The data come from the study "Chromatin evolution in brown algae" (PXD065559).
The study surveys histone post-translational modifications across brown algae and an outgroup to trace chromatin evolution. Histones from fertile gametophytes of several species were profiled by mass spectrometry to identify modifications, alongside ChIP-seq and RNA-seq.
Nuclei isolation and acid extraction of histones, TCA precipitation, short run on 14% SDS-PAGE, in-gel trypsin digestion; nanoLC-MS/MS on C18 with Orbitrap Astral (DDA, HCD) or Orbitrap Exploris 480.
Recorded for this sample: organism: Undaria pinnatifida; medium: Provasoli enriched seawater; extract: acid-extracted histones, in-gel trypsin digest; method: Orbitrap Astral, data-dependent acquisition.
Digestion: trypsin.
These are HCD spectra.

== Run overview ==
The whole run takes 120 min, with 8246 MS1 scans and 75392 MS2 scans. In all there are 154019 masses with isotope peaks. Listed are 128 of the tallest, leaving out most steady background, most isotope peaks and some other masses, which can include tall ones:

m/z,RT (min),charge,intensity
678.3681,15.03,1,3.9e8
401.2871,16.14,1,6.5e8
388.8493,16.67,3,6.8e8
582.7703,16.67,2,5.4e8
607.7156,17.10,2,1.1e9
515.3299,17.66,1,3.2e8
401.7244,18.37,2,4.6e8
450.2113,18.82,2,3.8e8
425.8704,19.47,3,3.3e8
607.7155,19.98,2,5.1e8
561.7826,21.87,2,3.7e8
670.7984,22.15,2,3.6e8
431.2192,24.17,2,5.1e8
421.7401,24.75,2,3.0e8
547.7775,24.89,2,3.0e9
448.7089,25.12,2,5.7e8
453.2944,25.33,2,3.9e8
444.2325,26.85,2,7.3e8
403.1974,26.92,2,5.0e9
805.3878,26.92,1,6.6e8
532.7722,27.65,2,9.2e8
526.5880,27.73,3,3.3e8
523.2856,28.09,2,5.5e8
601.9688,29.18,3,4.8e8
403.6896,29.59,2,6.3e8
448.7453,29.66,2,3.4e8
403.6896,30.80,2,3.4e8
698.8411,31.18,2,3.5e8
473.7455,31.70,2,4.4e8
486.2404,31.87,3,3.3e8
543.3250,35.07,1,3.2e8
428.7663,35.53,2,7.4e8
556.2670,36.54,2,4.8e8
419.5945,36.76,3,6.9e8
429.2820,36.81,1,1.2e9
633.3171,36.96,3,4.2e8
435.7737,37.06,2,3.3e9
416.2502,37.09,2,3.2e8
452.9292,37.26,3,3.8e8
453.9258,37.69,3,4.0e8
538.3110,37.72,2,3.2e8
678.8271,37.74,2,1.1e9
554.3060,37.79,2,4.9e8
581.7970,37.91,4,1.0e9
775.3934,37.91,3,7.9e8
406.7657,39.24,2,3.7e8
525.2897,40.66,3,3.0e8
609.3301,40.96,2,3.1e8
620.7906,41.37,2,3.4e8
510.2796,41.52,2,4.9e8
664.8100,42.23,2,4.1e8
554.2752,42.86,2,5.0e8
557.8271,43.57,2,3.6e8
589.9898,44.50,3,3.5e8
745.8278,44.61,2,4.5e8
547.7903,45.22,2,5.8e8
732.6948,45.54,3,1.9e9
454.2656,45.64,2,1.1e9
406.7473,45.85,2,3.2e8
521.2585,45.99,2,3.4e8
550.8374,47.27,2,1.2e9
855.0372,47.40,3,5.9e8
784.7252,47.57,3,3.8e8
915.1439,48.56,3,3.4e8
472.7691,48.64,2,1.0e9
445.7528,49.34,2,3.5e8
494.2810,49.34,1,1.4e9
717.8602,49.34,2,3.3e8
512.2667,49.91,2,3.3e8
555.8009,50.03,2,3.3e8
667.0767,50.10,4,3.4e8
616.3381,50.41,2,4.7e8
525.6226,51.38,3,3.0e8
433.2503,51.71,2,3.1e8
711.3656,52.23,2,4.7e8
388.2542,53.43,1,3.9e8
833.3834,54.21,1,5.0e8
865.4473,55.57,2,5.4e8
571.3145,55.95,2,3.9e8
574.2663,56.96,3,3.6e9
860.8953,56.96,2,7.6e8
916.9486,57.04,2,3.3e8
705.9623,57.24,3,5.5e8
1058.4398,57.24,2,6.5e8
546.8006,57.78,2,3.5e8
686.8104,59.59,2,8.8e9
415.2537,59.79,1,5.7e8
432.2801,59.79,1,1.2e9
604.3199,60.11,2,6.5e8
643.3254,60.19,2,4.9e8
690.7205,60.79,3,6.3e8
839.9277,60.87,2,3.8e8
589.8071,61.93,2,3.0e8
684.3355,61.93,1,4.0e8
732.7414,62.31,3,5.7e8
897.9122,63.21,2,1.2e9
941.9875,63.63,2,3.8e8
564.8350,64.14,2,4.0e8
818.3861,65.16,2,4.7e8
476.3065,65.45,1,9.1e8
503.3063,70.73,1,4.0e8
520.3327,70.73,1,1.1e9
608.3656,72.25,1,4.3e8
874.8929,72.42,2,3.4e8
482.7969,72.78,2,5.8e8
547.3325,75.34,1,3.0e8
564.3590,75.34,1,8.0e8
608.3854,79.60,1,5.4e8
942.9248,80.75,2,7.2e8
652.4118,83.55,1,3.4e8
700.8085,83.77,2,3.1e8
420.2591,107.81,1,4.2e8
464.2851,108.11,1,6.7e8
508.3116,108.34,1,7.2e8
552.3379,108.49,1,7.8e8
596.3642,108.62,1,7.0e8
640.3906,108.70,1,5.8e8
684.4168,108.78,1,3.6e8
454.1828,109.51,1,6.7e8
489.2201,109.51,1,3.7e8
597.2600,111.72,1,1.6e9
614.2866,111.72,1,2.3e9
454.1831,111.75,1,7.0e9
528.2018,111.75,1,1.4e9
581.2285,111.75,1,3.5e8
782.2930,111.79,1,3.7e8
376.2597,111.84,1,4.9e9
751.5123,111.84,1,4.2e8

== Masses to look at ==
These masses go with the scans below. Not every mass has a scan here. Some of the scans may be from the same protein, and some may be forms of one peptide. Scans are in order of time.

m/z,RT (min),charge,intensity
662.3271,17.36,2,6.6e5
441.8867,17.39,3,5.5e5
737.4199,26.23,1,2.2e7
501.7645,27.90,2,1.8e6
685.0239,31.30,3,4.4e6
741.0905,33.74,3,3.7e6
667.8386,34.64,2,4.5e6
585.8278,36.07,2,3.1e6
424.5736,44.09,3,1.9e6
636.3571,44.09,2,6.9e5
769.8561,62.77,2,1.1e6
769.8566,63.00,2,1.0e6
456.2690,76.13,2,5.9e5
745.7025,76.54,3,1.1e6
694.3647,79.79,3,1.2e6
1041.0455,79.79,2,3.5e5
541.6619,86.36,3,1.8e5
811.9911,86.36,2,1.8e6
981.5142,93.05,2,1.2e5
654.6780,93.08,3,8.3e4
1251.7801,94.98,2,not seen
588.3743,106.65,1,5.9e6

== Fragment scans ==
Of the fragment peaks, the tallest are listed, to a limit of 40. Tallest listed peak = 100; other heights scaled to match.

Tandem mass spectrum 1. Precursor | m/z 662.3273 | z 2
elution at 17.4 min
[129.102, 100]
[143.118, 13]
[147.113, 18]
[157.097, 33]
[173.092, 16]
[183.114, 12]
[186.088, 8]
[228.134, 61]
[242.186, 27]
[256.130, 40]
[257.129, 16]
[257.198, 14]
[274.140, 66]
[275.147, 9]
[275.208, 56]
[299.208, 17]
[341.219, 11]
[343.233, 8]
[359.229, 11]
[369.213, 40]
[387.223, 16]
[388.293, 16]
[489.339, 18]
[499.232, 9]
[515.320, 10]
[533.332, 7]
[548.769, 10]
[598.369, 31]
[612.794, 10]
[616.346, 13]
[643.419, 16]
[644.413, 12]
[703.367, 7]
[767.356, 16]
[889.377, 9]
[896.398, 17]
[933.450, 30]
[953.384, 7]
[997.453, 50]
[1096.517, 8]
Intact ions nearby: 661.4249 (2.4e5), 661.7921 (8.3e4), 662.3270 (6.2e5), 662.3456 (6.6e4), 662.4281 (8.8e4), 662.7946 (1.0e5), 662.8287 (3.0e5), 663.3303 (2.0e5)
Top hit: VGAVTETEM(ox)KDK 0.95
Source protein: Chaperonin GroEL (groEL, A0A6B7IIF5, Scytosiphon promiscuus)
Matched peaks: 129.10 (a2), 228.13 (b3), 997.45 (y8), 157.10 (b2), 933.45 (y8-CH4SO), 147.11 (y1), 896.40 (y7), 767.36 (y6), 548.77 (y9++), 612.79 (y11++), 499.23 (y8++), 1096.52 (y9), 703.37 (y6-CH4SO)

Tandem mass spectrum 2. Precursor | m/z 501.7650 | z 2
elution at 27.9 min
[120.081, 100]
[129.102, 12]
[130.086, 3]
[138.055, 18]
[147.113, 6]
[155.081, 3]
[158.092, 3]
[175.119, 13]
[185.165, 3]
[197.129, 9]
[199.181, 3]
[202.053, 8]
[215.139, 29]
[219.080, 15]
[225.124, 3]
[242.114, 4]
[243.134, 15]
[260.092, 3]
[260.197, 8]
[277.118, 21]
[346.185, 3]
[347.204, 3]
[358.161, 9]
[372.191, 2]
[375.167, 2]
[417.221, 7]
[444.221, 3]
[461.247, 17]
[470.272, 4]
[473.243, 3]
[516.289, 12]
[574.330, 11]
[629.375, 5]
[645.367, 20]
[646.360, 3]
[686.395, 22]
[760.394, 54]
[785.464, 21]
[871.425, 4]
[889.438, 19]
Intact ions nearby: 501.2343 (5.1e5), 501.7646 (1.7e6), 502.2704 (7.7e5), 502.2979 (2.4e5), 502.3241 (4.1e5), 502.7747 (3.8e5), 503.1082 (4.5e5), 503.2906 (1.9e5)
Top hit: LEDAINATR 0.99
Source protein: Chaperonin GroEL (groEL, A0A6B7IIF5, Scytosiphon promiscuus)
Matched peaks: 760.39 (y7), 215.14 (a2), 645.37 (y6), 889.44 (y8), 461.25 (y4), 243.13 (b2), 175.12 (y1), 574.33 (y5), 358.16 (b3), 871.43 (y8-H2O), 347.20 (y3), 158.09 (y1-NH3), 444.22 (y4-NH3), 225.12 (b2-H2O), 372.19 (y7-NH3++)

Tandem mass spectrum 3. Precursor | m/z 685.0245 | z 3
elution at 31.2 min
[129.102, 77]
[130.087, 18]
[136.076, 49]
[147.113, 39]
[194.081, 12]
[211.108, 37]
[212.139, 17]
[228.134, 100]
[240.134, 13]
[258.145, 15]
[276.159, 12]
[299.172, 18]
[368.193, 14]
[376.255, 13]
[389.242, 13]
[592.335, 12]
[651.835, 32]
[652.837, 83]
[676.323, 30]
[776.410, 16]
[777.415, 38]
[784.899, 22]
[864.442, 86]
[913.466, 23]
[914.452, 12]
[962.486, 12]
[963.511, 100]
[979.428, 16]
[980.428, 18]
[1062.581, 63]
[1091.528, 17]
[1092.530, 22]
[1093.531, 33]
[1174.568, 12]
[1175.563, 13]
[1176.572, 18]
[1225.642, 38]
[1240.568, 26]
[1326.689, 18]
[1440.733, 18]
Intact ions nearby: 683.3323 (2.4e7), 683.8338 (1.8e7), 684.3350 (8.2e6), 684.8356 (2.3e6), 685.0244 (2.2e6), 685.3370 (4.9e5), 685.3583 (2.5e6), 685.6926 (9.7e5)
Top hit: LEDAINATRAAVEEGIIPGGG 0.55; or anything else 0.45
Source protein: Chaperonin GroEL (groEL, A0A6B7IIF5, Scytosiphon promiscuus), if the peptide is right
Matched peaks: 1225.64 (b12), 1326.69 (y14)

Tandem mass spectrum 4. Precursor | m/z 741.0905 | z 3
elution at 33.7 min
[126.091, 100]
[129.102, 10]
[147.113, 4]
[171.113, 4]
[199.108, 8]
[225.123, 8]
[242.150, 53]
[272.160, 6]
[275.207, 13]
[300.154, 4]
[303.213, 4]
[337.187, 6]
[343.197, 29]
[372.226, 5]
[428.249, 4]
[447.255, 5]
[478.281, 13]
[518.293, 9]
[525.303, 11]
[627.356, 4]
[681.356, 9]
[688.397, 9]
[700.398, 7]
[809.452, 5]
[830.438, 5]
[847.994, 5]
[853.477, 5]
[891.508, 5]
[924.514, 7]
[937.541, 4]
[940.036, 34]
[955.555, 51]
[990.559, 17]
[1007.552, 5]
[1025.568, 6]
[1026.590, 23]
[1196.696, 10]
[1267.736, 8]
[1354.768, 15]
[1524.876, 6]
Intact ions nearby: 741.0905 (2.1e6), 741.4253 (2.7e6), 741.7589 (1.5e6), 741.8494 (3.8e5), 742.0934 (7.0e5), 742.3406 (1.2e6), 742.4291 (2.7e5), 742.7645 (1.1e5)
Top hit: no confident match

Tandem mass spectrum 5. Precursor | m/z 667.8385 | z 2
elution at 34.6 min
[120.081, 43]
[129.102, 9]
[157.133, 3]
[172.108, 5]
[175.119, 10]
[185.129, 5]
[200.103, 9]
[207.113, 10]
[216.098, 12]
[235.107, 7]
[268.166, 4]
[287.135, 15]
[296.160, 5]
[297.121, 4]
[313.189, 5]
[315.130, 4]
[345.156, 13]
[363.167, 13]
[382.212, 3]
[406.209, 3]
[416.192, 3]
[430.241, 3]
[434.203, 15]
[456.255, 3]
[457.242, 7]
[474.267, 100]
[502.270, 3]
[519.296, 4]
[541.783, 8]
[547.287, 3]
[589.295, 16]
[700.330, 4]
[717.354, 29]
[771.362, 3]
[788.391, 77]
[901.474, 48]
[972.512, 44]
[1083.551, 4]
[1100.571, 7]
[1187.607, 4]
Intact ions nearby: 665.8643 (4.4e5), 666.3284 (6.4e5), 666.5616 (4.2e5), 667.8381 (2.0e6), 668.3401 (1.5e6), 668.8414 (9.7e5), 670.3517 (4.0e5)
Top hit: FSQALAQDPTTR 0.99
Source protein: Photosystem I P700 chlorophyll a apoprotein A2 (psaB, A0A6B7IIK9, Scytosiphon promiscuus)
Matched peaks: 474.27 (y4), 788.39 (y7), 901.47 (y8), 972.51 (y9), 120.08 (imm(F)), 717.35 (y6), 589.30 (y5), 287.14 (internal-SQA), 434.20 (b4), 345.16 (b3-H2O), 363.17 (b3), 216.10 (internal-SQ), 207.11 (a2), 175.12 (y1), 200.10 (internal-QA), 541.78 (y10-H2O++), 235.11 (b2), 457.24 (y4-NH3), 1100.57 (y10), 172.11 (internal-QA-CO), 185.13 (internal-AL), 313.19 (internal-QAL), 700.33 (y6-NH3), 315.13 (internal-AQD), 1187.61 (y11), 1083.55 (y10-NH3), 519.30 (a5), 406.21 (a4), 547.29 (b5), 771.36 (y7-NH3), 416.19 (b4-H2O), 456.26 (y4-H2O), 157.13 (internal-AL-CO)

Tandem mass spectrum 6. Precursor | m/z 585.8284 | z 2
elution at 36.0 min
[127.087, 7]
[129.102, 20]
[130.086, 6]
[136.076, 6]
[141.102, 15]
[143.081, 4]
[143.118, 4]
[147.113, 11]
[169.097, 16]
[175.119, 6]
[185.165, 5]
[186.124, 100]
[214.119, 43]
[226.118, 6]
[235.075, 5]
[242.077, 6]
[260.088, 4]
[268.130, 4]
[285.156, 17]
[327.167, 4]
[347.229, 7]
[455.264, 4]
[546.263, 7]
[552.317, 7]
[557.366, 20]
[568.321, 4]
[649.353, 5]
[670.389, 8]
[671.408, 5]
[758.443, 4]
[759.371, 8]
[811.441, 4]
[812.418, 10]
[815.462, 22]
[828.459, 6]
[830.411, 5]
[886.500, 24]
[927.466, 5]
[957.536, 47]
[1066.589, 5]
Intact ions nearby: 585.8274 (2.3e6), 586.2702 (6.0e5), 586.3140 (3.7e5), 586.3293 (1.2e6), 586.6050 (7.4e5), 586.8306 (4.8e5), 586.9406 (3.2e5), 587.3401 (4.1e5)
Top hit: NVAAGSNPISIK 0.60; or NVAAGSNPISLK 0.35
These differ only by I and L, which have the same mass.
Source protein: Chaperonin GroEL (groEL, A0A6B7IIF5, Scytosiphon promiscuus)
Matched peaks (best match): 186.12 (a2), 957.54 (y10), 214.12 (b2), 886.50 (y9), 815.46 (y8), 129.10 (y1-H2O), 557.37 (y5), 285.16 (b3), 147.11 (y1), 347.23 (y3), 130.09 (y1-NH3), 671.41 (y6), 268.13 (b3-NH3), 758.44 (y7), 143.08 (internal-AA)

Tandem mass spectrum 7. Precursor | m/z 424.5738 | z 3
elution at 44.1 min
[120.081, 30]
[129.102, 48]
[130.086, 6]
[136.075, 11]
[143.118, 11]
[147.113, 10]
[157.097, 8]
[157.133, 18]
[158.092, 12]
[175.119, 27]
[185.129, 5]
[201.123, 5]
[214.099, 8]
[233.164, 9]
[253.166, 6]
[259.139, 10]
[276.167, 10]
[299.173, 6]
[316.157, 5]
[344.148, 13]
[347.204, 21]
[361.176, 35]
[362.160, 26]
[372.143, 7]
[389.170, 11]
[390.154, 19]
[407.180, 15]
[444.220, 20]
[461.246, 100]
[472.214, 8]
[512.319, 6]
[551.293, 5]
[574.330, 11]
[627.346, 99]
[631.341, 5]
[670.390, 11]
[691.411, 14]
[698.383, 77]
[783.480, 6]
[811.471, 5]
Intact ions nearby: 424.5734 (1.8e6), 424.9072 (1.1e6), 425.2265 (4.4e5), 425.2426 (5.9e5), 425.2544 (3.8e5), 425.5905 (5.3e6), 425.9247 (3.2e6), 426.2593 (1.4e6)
Against scan 2, this peptide measures about 269.18 Da heavier. Shared peaks include that scan's y1, y3, y4 and y5. Moved by the same mass: that scan's b2 to 512.32 (b4 here), b3 to 627.35 (b5 here).
Top hit: LRLEDAINATR 0.99
Source protein: Chaperonin GroEL (groEL, A0A6B7IIF5, Scytosiphon promiscuus)
Matched peaks: 461.25 (y4), 627.35 (b5), 698.38 (b6), 175.12 (y1), 347.20 (y3), 444.22 (y4-NH3), 157.13 (internal-AI-CO), 158.09 (y1-NH3), 574.33 (y5), 670.39 (a6), 276.17 (y2), 259.14 (y2-NH3), 299.17 (internal-AIN), 512.32 (b4), 253.17 (b2-NH3), 811.47 (b7), 185.13 (internal-AI)

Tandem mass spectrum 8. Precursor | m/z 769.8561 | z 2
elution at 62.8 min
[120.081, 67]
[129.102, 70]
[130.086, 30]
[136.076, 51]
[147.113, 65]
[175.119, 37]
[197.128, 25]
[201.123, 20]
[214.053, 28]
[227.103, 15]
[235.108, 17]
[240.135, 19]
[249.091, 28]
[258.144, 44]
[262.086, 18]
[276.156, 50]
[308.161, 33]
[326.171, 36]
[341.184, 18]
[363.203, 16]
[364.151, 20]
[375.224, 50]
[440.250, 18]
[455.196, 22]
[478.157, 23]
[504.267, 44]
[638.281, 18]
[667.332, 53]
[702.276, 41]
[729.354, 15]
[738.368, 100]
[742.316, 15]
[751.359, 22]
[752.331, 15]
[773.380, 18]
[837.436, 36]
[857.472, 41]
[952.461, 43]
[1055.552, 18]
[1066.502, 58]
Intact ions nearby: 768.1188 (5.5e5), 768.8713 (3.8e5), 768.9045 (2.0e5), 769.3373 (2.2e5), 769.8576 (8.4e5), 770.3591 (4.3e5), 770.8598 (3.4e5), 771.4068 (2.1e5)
Top hit: (pyro)-QITM(ox)NDVAYEVEK 0.99
Source protein: Chaperonin GroEL (groEL, A0A6B7IIF5, Scytosiphon promiscuus)
Matched peaks: 738.37 (y6), 129.10 (y1-H2O), 147.11 (y1), 1066.50 (y9), 667.33 (y5), 136.08 (imm(Y)), 276.16 (y2), 375.22 (y3), 504.27 (y4), 258.14 (y2-H2O), 952.46 (y8), 702.28 (b6), 326.17 (b3), 837.44 (y7), 308.16 (b3-H2O), 130.09 (y1-NH3), 249.09 (internal-TM(ox)), 197.13 (a2), 478.16 (internal-TM(ox)ND), 455.20 (b4-H2O), 364.15 (internal-AYE), 638.28 (b6-CH4SO), 262.09 (internal-M(ox)N), 235.11 (internal-AY)

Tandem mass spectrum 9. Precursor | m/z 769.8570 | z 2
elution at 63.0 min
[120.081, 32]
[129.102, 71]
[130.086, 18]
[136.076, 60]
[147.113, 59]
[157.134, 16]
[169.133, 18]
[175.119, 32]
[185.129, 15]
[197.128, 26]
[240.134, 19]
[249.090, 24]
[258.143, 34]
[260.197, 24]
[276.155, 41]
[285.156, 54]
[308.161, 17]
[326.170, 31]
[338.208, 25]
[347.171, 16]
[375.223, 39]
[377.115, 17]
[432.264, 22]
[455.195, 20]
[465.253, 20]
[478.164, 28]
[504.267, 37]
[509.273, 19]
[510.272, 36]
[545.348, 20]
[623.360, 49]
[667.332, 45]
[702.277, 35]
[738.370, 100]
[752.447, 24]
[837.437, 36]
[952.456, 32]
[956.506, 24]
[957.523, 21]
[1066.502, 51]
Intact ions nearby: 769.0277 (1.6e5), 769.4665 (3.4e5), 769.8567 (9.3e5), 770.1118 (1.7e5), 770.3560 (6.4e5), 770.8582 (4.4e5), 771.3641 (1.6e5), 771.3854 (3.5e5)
The same precursor as scan 8 and at about the same time. Shared peaks include that scan's y2, y3, y4, y5, y6, y7, y8 and y9.
Top hit: (pyro)-QITM(ox)NDVAYEVEK 0.99
Source protein: Chaperonin GroEL (groEL, A0A6B7IIF5, Scytosiphon promiscuus)
Matched peaks: 738.37 (y6), 129.10 (y1-H2O), 136.08 (imm(Y)), 147.11 (y1), 1066.50 (y9), 667.33 (y5), 276.16 (y2), 375.22 (y3), 504.27 (y4), 837.44 (y7), 702.28 (b6), 258.14 (y2-H2O), 952.46 (y8), 326.17 (b3), 478.16 (internal-TM(ox)ND), 197.13 (a2), 249.09 (internal-TM(ox)), 455.20 (b4-H2O), 130.09 (y1-NH3), 308.16 (b3-H2O), 377.12 (internal-M(ox)ND)

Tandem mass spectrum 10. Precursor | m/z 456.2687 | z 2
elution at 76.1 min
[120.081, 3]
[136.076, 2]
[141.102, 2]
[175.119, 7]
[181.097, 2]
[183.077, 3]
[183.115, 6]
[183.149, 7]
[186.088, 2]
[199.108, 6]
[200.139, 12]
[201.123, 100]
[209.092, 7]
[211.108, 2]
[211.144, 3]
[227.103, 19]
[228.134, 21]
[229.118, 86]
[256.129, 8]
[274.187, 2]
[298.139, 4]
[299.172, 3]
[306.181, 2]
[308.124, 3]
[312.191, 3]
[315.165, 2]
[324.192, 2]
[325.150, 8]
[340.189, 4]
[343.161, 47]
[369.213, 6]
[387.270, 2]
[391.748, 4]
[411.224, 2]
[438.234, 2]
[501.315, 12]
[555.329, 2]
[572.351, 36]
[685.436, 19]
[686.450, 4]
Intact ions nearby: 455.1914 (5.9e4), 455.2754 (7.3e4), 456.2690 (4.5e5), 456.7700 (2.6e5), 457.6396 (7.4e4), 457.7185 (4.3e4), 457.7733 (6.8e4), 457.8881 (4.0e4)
Top hit: (fo)-TPLANLVR 0.85; or anything else 0.15
Source protein: Photosystem I P700 chlorophyll a apoprotein A2 (psaB, A0A6B7IIK9, Scytosiphon promiscuus)
Matched peaks: 572.35 (y5), 685.44 (y6), 227.10 (b2), 501.32 (y4), 175.12 (y1), 209.09 (b2-H2O), 199.11 (a2), 391.75 (y7++), 340.19 (b3), 312.19 (a3), 299.17 (internal-LAN), 274.19 (y2), 555.33 (y5-NH3), 411.22 (b4), 387.27 (y3)

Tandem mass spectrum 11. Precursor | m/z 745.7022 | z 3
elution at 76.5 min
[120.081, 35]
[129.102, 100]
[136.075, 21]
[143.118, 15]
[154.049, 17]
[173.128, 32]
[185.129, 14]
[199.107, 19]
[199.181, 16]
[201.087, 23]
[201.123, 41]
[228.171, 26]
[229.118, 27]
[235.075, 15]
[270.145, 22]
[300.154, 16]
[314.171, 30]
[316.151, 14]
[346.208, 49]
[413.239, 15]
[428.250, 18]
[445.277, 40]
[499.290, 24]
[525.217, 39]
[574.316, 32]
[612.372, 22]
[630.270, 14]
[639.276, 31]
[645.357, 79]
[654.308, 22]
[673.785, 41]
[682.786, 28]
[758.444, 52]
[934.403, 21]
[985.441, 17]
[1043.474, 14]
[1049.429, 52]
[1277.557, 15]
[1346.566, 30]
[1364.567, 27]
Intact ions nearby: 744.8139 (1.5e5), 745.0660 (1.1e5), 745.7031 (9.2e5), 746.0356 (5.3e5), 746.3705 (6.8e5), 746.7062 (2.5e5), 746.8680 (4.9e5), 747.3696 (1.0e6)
Top hit: SNILLTTKSDYEEIFLDSF 0.55; or anything else 0.45
Source protein: DNA-directed RNA polymerase (rpoC2, A0A0R6M448, Undaria pinnatifida), if the peptide is right
Matched peaks: 120.08 (imm(F)), 1346.57 (y11-H2O), 1364.57 (y11), 136.08 (imm(Y)), 428.25 (b4), 1277.56 (y10)

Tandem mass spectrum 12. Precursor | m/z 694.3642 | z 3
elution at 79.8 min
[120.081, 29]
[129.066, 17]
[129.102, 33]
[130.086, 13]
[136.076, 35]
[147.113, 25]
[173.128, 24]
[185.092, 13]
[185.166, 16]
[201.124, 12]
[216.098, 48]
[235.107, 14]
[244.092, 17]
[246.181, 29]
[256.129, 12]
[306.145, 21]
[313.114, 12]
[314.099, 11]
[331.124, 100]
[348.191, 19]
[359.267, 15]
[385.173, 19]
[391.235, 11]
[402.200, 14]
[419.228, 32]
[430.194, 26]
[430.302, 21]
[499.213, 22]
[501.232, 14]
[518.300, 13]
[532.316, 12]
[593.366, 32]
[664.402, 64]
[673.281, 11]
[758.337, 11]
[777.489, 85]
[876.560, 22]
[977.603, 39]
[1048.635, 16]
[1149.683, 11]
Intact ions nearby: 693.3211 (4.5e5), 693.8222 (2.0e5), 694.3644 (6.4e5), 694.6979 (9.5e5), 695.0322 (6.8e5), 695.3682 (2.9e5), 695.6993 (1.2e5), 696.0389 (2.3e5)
Top hit: TNDVAGDGTTTATVLAYAIVK 0.99
Source protein: Chaperonin GroEL (groEL, A0A6B7IIF5, Scytosiphon promiscuus)
Matched peaks: 331.12 (b3), 777.49 (y7), 664.40 (y6), 216.10 (b2), 977.60 (y9), 136.08 (imm(Y)), 129.10 (y1-H2O), 593.37 (y5), 419.23 (internal-LAYA), 246.18 (y2), 430.19 (b4), 147.11 (y1), 173.13 (internal-TV-CO), 876.56 (y8), 430.30 (y4), 306.15 (internal-AYA), 348.19 (internal-LAY), 129.07 (internal-AG), 244.09 (internal-AGD), 1048.64 (y10), 359.27 (y3), 501.23 (b5), 402.20 (a4), 235.11 (internal-AY), 130.09 (y1-NH3), 201.12 (internal-TV), 313.11 (b3-H2O), 673.28 (b7), 1149.68 (y11), 314.10 (b3-NH3)

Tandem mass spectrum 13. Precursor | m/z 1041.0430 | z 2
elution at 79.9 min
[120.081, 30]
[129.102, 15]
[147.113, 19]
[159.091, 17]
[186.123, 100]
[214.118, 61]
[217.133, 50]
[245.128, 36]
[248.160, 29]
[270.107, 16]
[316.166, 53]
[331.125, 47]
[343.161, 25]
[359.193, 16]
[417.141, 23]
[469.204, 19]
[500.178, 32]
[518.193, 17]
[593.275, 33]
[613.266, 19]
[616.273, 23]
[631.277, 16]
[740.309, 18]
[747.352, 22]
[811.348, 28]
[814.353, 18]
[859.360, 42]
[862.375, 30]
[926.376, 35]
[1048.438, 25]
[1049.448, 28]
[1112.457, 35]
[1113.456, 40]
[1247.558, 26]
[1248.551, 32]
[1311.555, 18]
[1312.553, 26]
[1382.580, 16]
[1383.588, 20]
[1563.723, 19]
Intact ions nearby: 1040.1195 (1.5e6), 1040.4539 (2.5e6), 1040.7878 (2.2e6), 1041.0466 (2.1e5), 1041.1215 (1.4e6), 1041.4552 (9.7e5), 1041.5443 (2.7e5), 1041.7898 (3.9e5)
Top hit: none found

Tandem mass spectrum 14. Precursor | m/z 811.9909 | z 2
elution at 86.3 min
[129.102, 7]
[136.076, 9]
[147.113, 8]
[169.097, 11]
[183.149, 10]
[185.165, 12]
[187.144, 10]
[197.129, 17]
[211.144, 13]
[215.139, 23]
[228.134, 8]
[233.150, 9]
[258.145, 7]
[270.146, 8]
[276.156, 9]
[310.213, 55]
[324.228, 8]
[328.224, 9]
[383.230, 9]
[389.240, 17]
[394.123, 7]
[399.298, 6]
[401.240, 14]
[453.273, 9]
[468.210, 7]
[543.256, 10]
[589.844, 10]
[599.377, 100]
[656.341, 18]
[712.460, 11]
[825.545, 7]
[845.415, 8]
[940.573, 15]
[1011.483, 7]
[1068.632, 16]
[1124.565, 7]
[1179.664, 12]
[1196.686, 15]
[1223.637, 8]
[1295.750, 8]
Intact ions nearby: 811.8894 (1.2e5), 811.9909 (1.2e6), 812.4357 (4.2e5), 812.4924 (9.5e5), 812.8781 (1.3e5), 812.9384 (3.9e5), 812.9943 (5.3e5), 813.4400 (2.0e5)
Top hit: LTLVQQDLIPILEK 0.99
Source protein: Chaperonin GroEL (groEL, A0A6B7IIF5, Scytosiphon promiscuus)
Matched peaks: 599.38 (y5), 310.21 (b3-H2O), 215.14 (b2), 389.24 (y3), 197.13 (b2-H2O), 1068.63 (y9), 1196.69 (y10), 940.57 (y8), 211.14 (internal-IP), 1179.66 (y10-NH3), 712.46 (y6), 589.84 (y10-H2O++), 187.14 (a2), 183.15 (internal-IP-CO), 328.22 (b3), 453.27 (internal-PILE), 276.16 (y2), 228.13 (internal-VQ), 1295.75 (y11), 147.11 (y1), 324.23 (internal-LIP), 258.15 (y2-H2O), 129.10 (y1-H2O), 825.55 (y7)

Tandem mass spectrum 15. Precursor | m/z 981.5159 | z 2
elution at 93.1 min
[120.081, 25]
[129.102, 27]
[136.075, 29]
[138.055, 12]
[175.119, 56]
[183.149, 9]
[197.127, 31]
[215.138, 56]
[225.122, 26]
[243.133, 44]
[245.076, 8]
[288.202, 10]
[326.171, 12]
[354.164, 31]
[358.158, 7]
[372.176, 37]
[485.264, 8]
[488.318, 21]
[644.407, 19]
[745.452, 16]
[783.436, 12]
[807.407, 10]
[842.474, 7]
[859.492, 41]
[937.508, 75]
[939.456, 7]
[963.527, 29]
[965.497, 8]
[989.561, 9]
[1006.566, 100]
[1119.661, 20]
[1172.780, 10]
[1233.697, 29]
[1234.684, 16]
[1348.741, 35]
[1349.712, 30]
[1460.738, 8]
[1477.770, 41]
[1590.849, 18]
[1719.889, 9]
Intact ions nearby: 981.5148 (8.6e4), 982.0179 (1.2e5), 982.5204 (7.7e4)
Top hit: EIELEDNIFNTGVSLIR 0.99
Source protein: Chaperonin GroEL (groEL, A0A6B7IIF5, Scytosiphon promiscuus)
Matched peaks: 1006.57 (y9), 215.14 (a2), 175.12 (y1), 243.13 (b2), 1477.77 (y13), 859.49 (y8), 372.18 (b3), 1348.74 (y12), 354.16 (b3-H2O), 1233.70 (y11), 225.12 (b2-H2O), 120.08 (imm(F)), 488.32 (y4), 1119.66 (y10), 644.41 (y6), 1590.85 (y14), 745.45 (y7), 288.20 (y2), 1719.89 (y15), 1460.74 (y13-NH3), 245.08 (internal-ED), 485.26 (b4), 842.47 (y8-NH3), 358.16 (internal-LED)

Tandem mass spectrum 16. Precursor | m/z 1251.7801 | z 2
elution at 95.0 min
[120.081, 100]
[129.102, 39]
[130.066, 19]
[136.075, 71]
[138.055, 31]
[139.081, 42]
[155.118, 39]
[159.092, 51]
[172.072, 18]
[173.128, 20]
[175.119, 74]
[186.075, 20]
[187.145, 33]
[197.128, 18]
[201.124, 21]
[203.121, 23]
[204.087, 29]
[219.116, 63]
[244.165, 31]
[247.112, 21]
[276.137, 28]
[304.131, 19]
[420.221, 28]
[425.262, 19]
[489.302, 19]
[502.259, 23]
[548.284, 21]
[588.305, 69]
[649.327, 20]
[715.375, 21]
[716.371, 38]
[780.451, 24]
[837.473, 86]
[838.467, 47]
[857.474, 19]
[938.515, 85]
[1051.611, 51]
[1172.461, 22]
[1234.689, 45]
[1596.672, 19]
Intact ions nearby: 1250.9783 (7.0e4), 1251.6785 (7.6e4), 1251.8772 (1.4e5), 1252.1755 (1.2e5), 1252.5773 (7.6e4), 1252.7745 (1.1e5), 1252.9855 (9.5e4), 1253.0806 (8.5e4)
Top hit: unidentified

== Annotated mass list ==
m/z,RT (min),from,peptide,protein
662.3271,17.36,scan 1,VGAVTETEM(ox)KDK,groEL
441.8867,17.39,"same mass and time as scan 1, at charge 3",VGAVTETEM(ox)KDK,groEL
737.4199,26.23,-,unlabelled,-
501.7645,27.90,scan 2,LEDAINATR,groEL
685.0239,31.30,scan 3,LEDAINATRAAVEEGIIPGGG (uncertain),"groEL, if the peptide is right"
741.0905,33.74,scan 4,unlabelled,-
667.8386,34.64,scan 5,FSQALAQDPTTR,psaB
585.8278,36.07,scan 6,NVAAGSNPISIK (I or L uncertain),groEL
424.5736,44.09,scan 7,LRLEDAINATR,groEL
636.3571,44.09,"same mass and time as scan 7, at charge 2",LRLEDAINATR,groEL
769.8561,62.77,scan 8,(pyro)-QITM(ox)NDVAYEVEK,groEL
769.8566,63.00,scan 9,(pyro)-QITM(ox)NDVAYEVEK,groEL
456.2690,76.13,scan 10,(fo)-TPLANLVR,psaB
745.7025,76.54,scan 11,SNILLTTKSDYEEIFLDSF (uncertain),"rpoC2, if the peptide is right"
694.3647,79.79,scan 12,TNDVAGDGTTTATVLAYAIVK,groEL
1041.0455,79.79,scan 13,unlabelled,-
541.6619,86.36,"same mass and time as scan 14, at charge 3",LTLVQQDLIPILEK,groEL
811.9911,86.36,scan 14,LTLVQQDLIPILEK,groEL
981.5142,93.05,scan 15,EIELEDNIFNTGVSLIR,groEL
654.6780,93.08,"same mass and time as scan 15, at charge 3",EIELEDNIFNTGVSLIR,groEL
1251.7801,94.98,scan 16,unlabelled,-
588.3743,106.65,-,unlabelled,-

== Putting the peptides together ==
- Scans 1, 2, 6, 7, 8, 9, 12, 14 and 15: 8 peptides of Chaperonin GroEL (groEL, A0A6B7IIF5, Scytosiphon promiscuus). These scans cover residues 59-75, 81-101, 106-117, 227-240, 352-364, 381-392 and 394-404 of its 529 residues. Scan 3 may belong here too.
- Scans 5 and 10: 2 peptides of Photosystem I P700 chlorophyll a apoprotein A2 (psaB, A0A6B7IIK9, Scytosiphon promiscuus). These scans cover residues 8-19 and 685-692 of its 734 residues.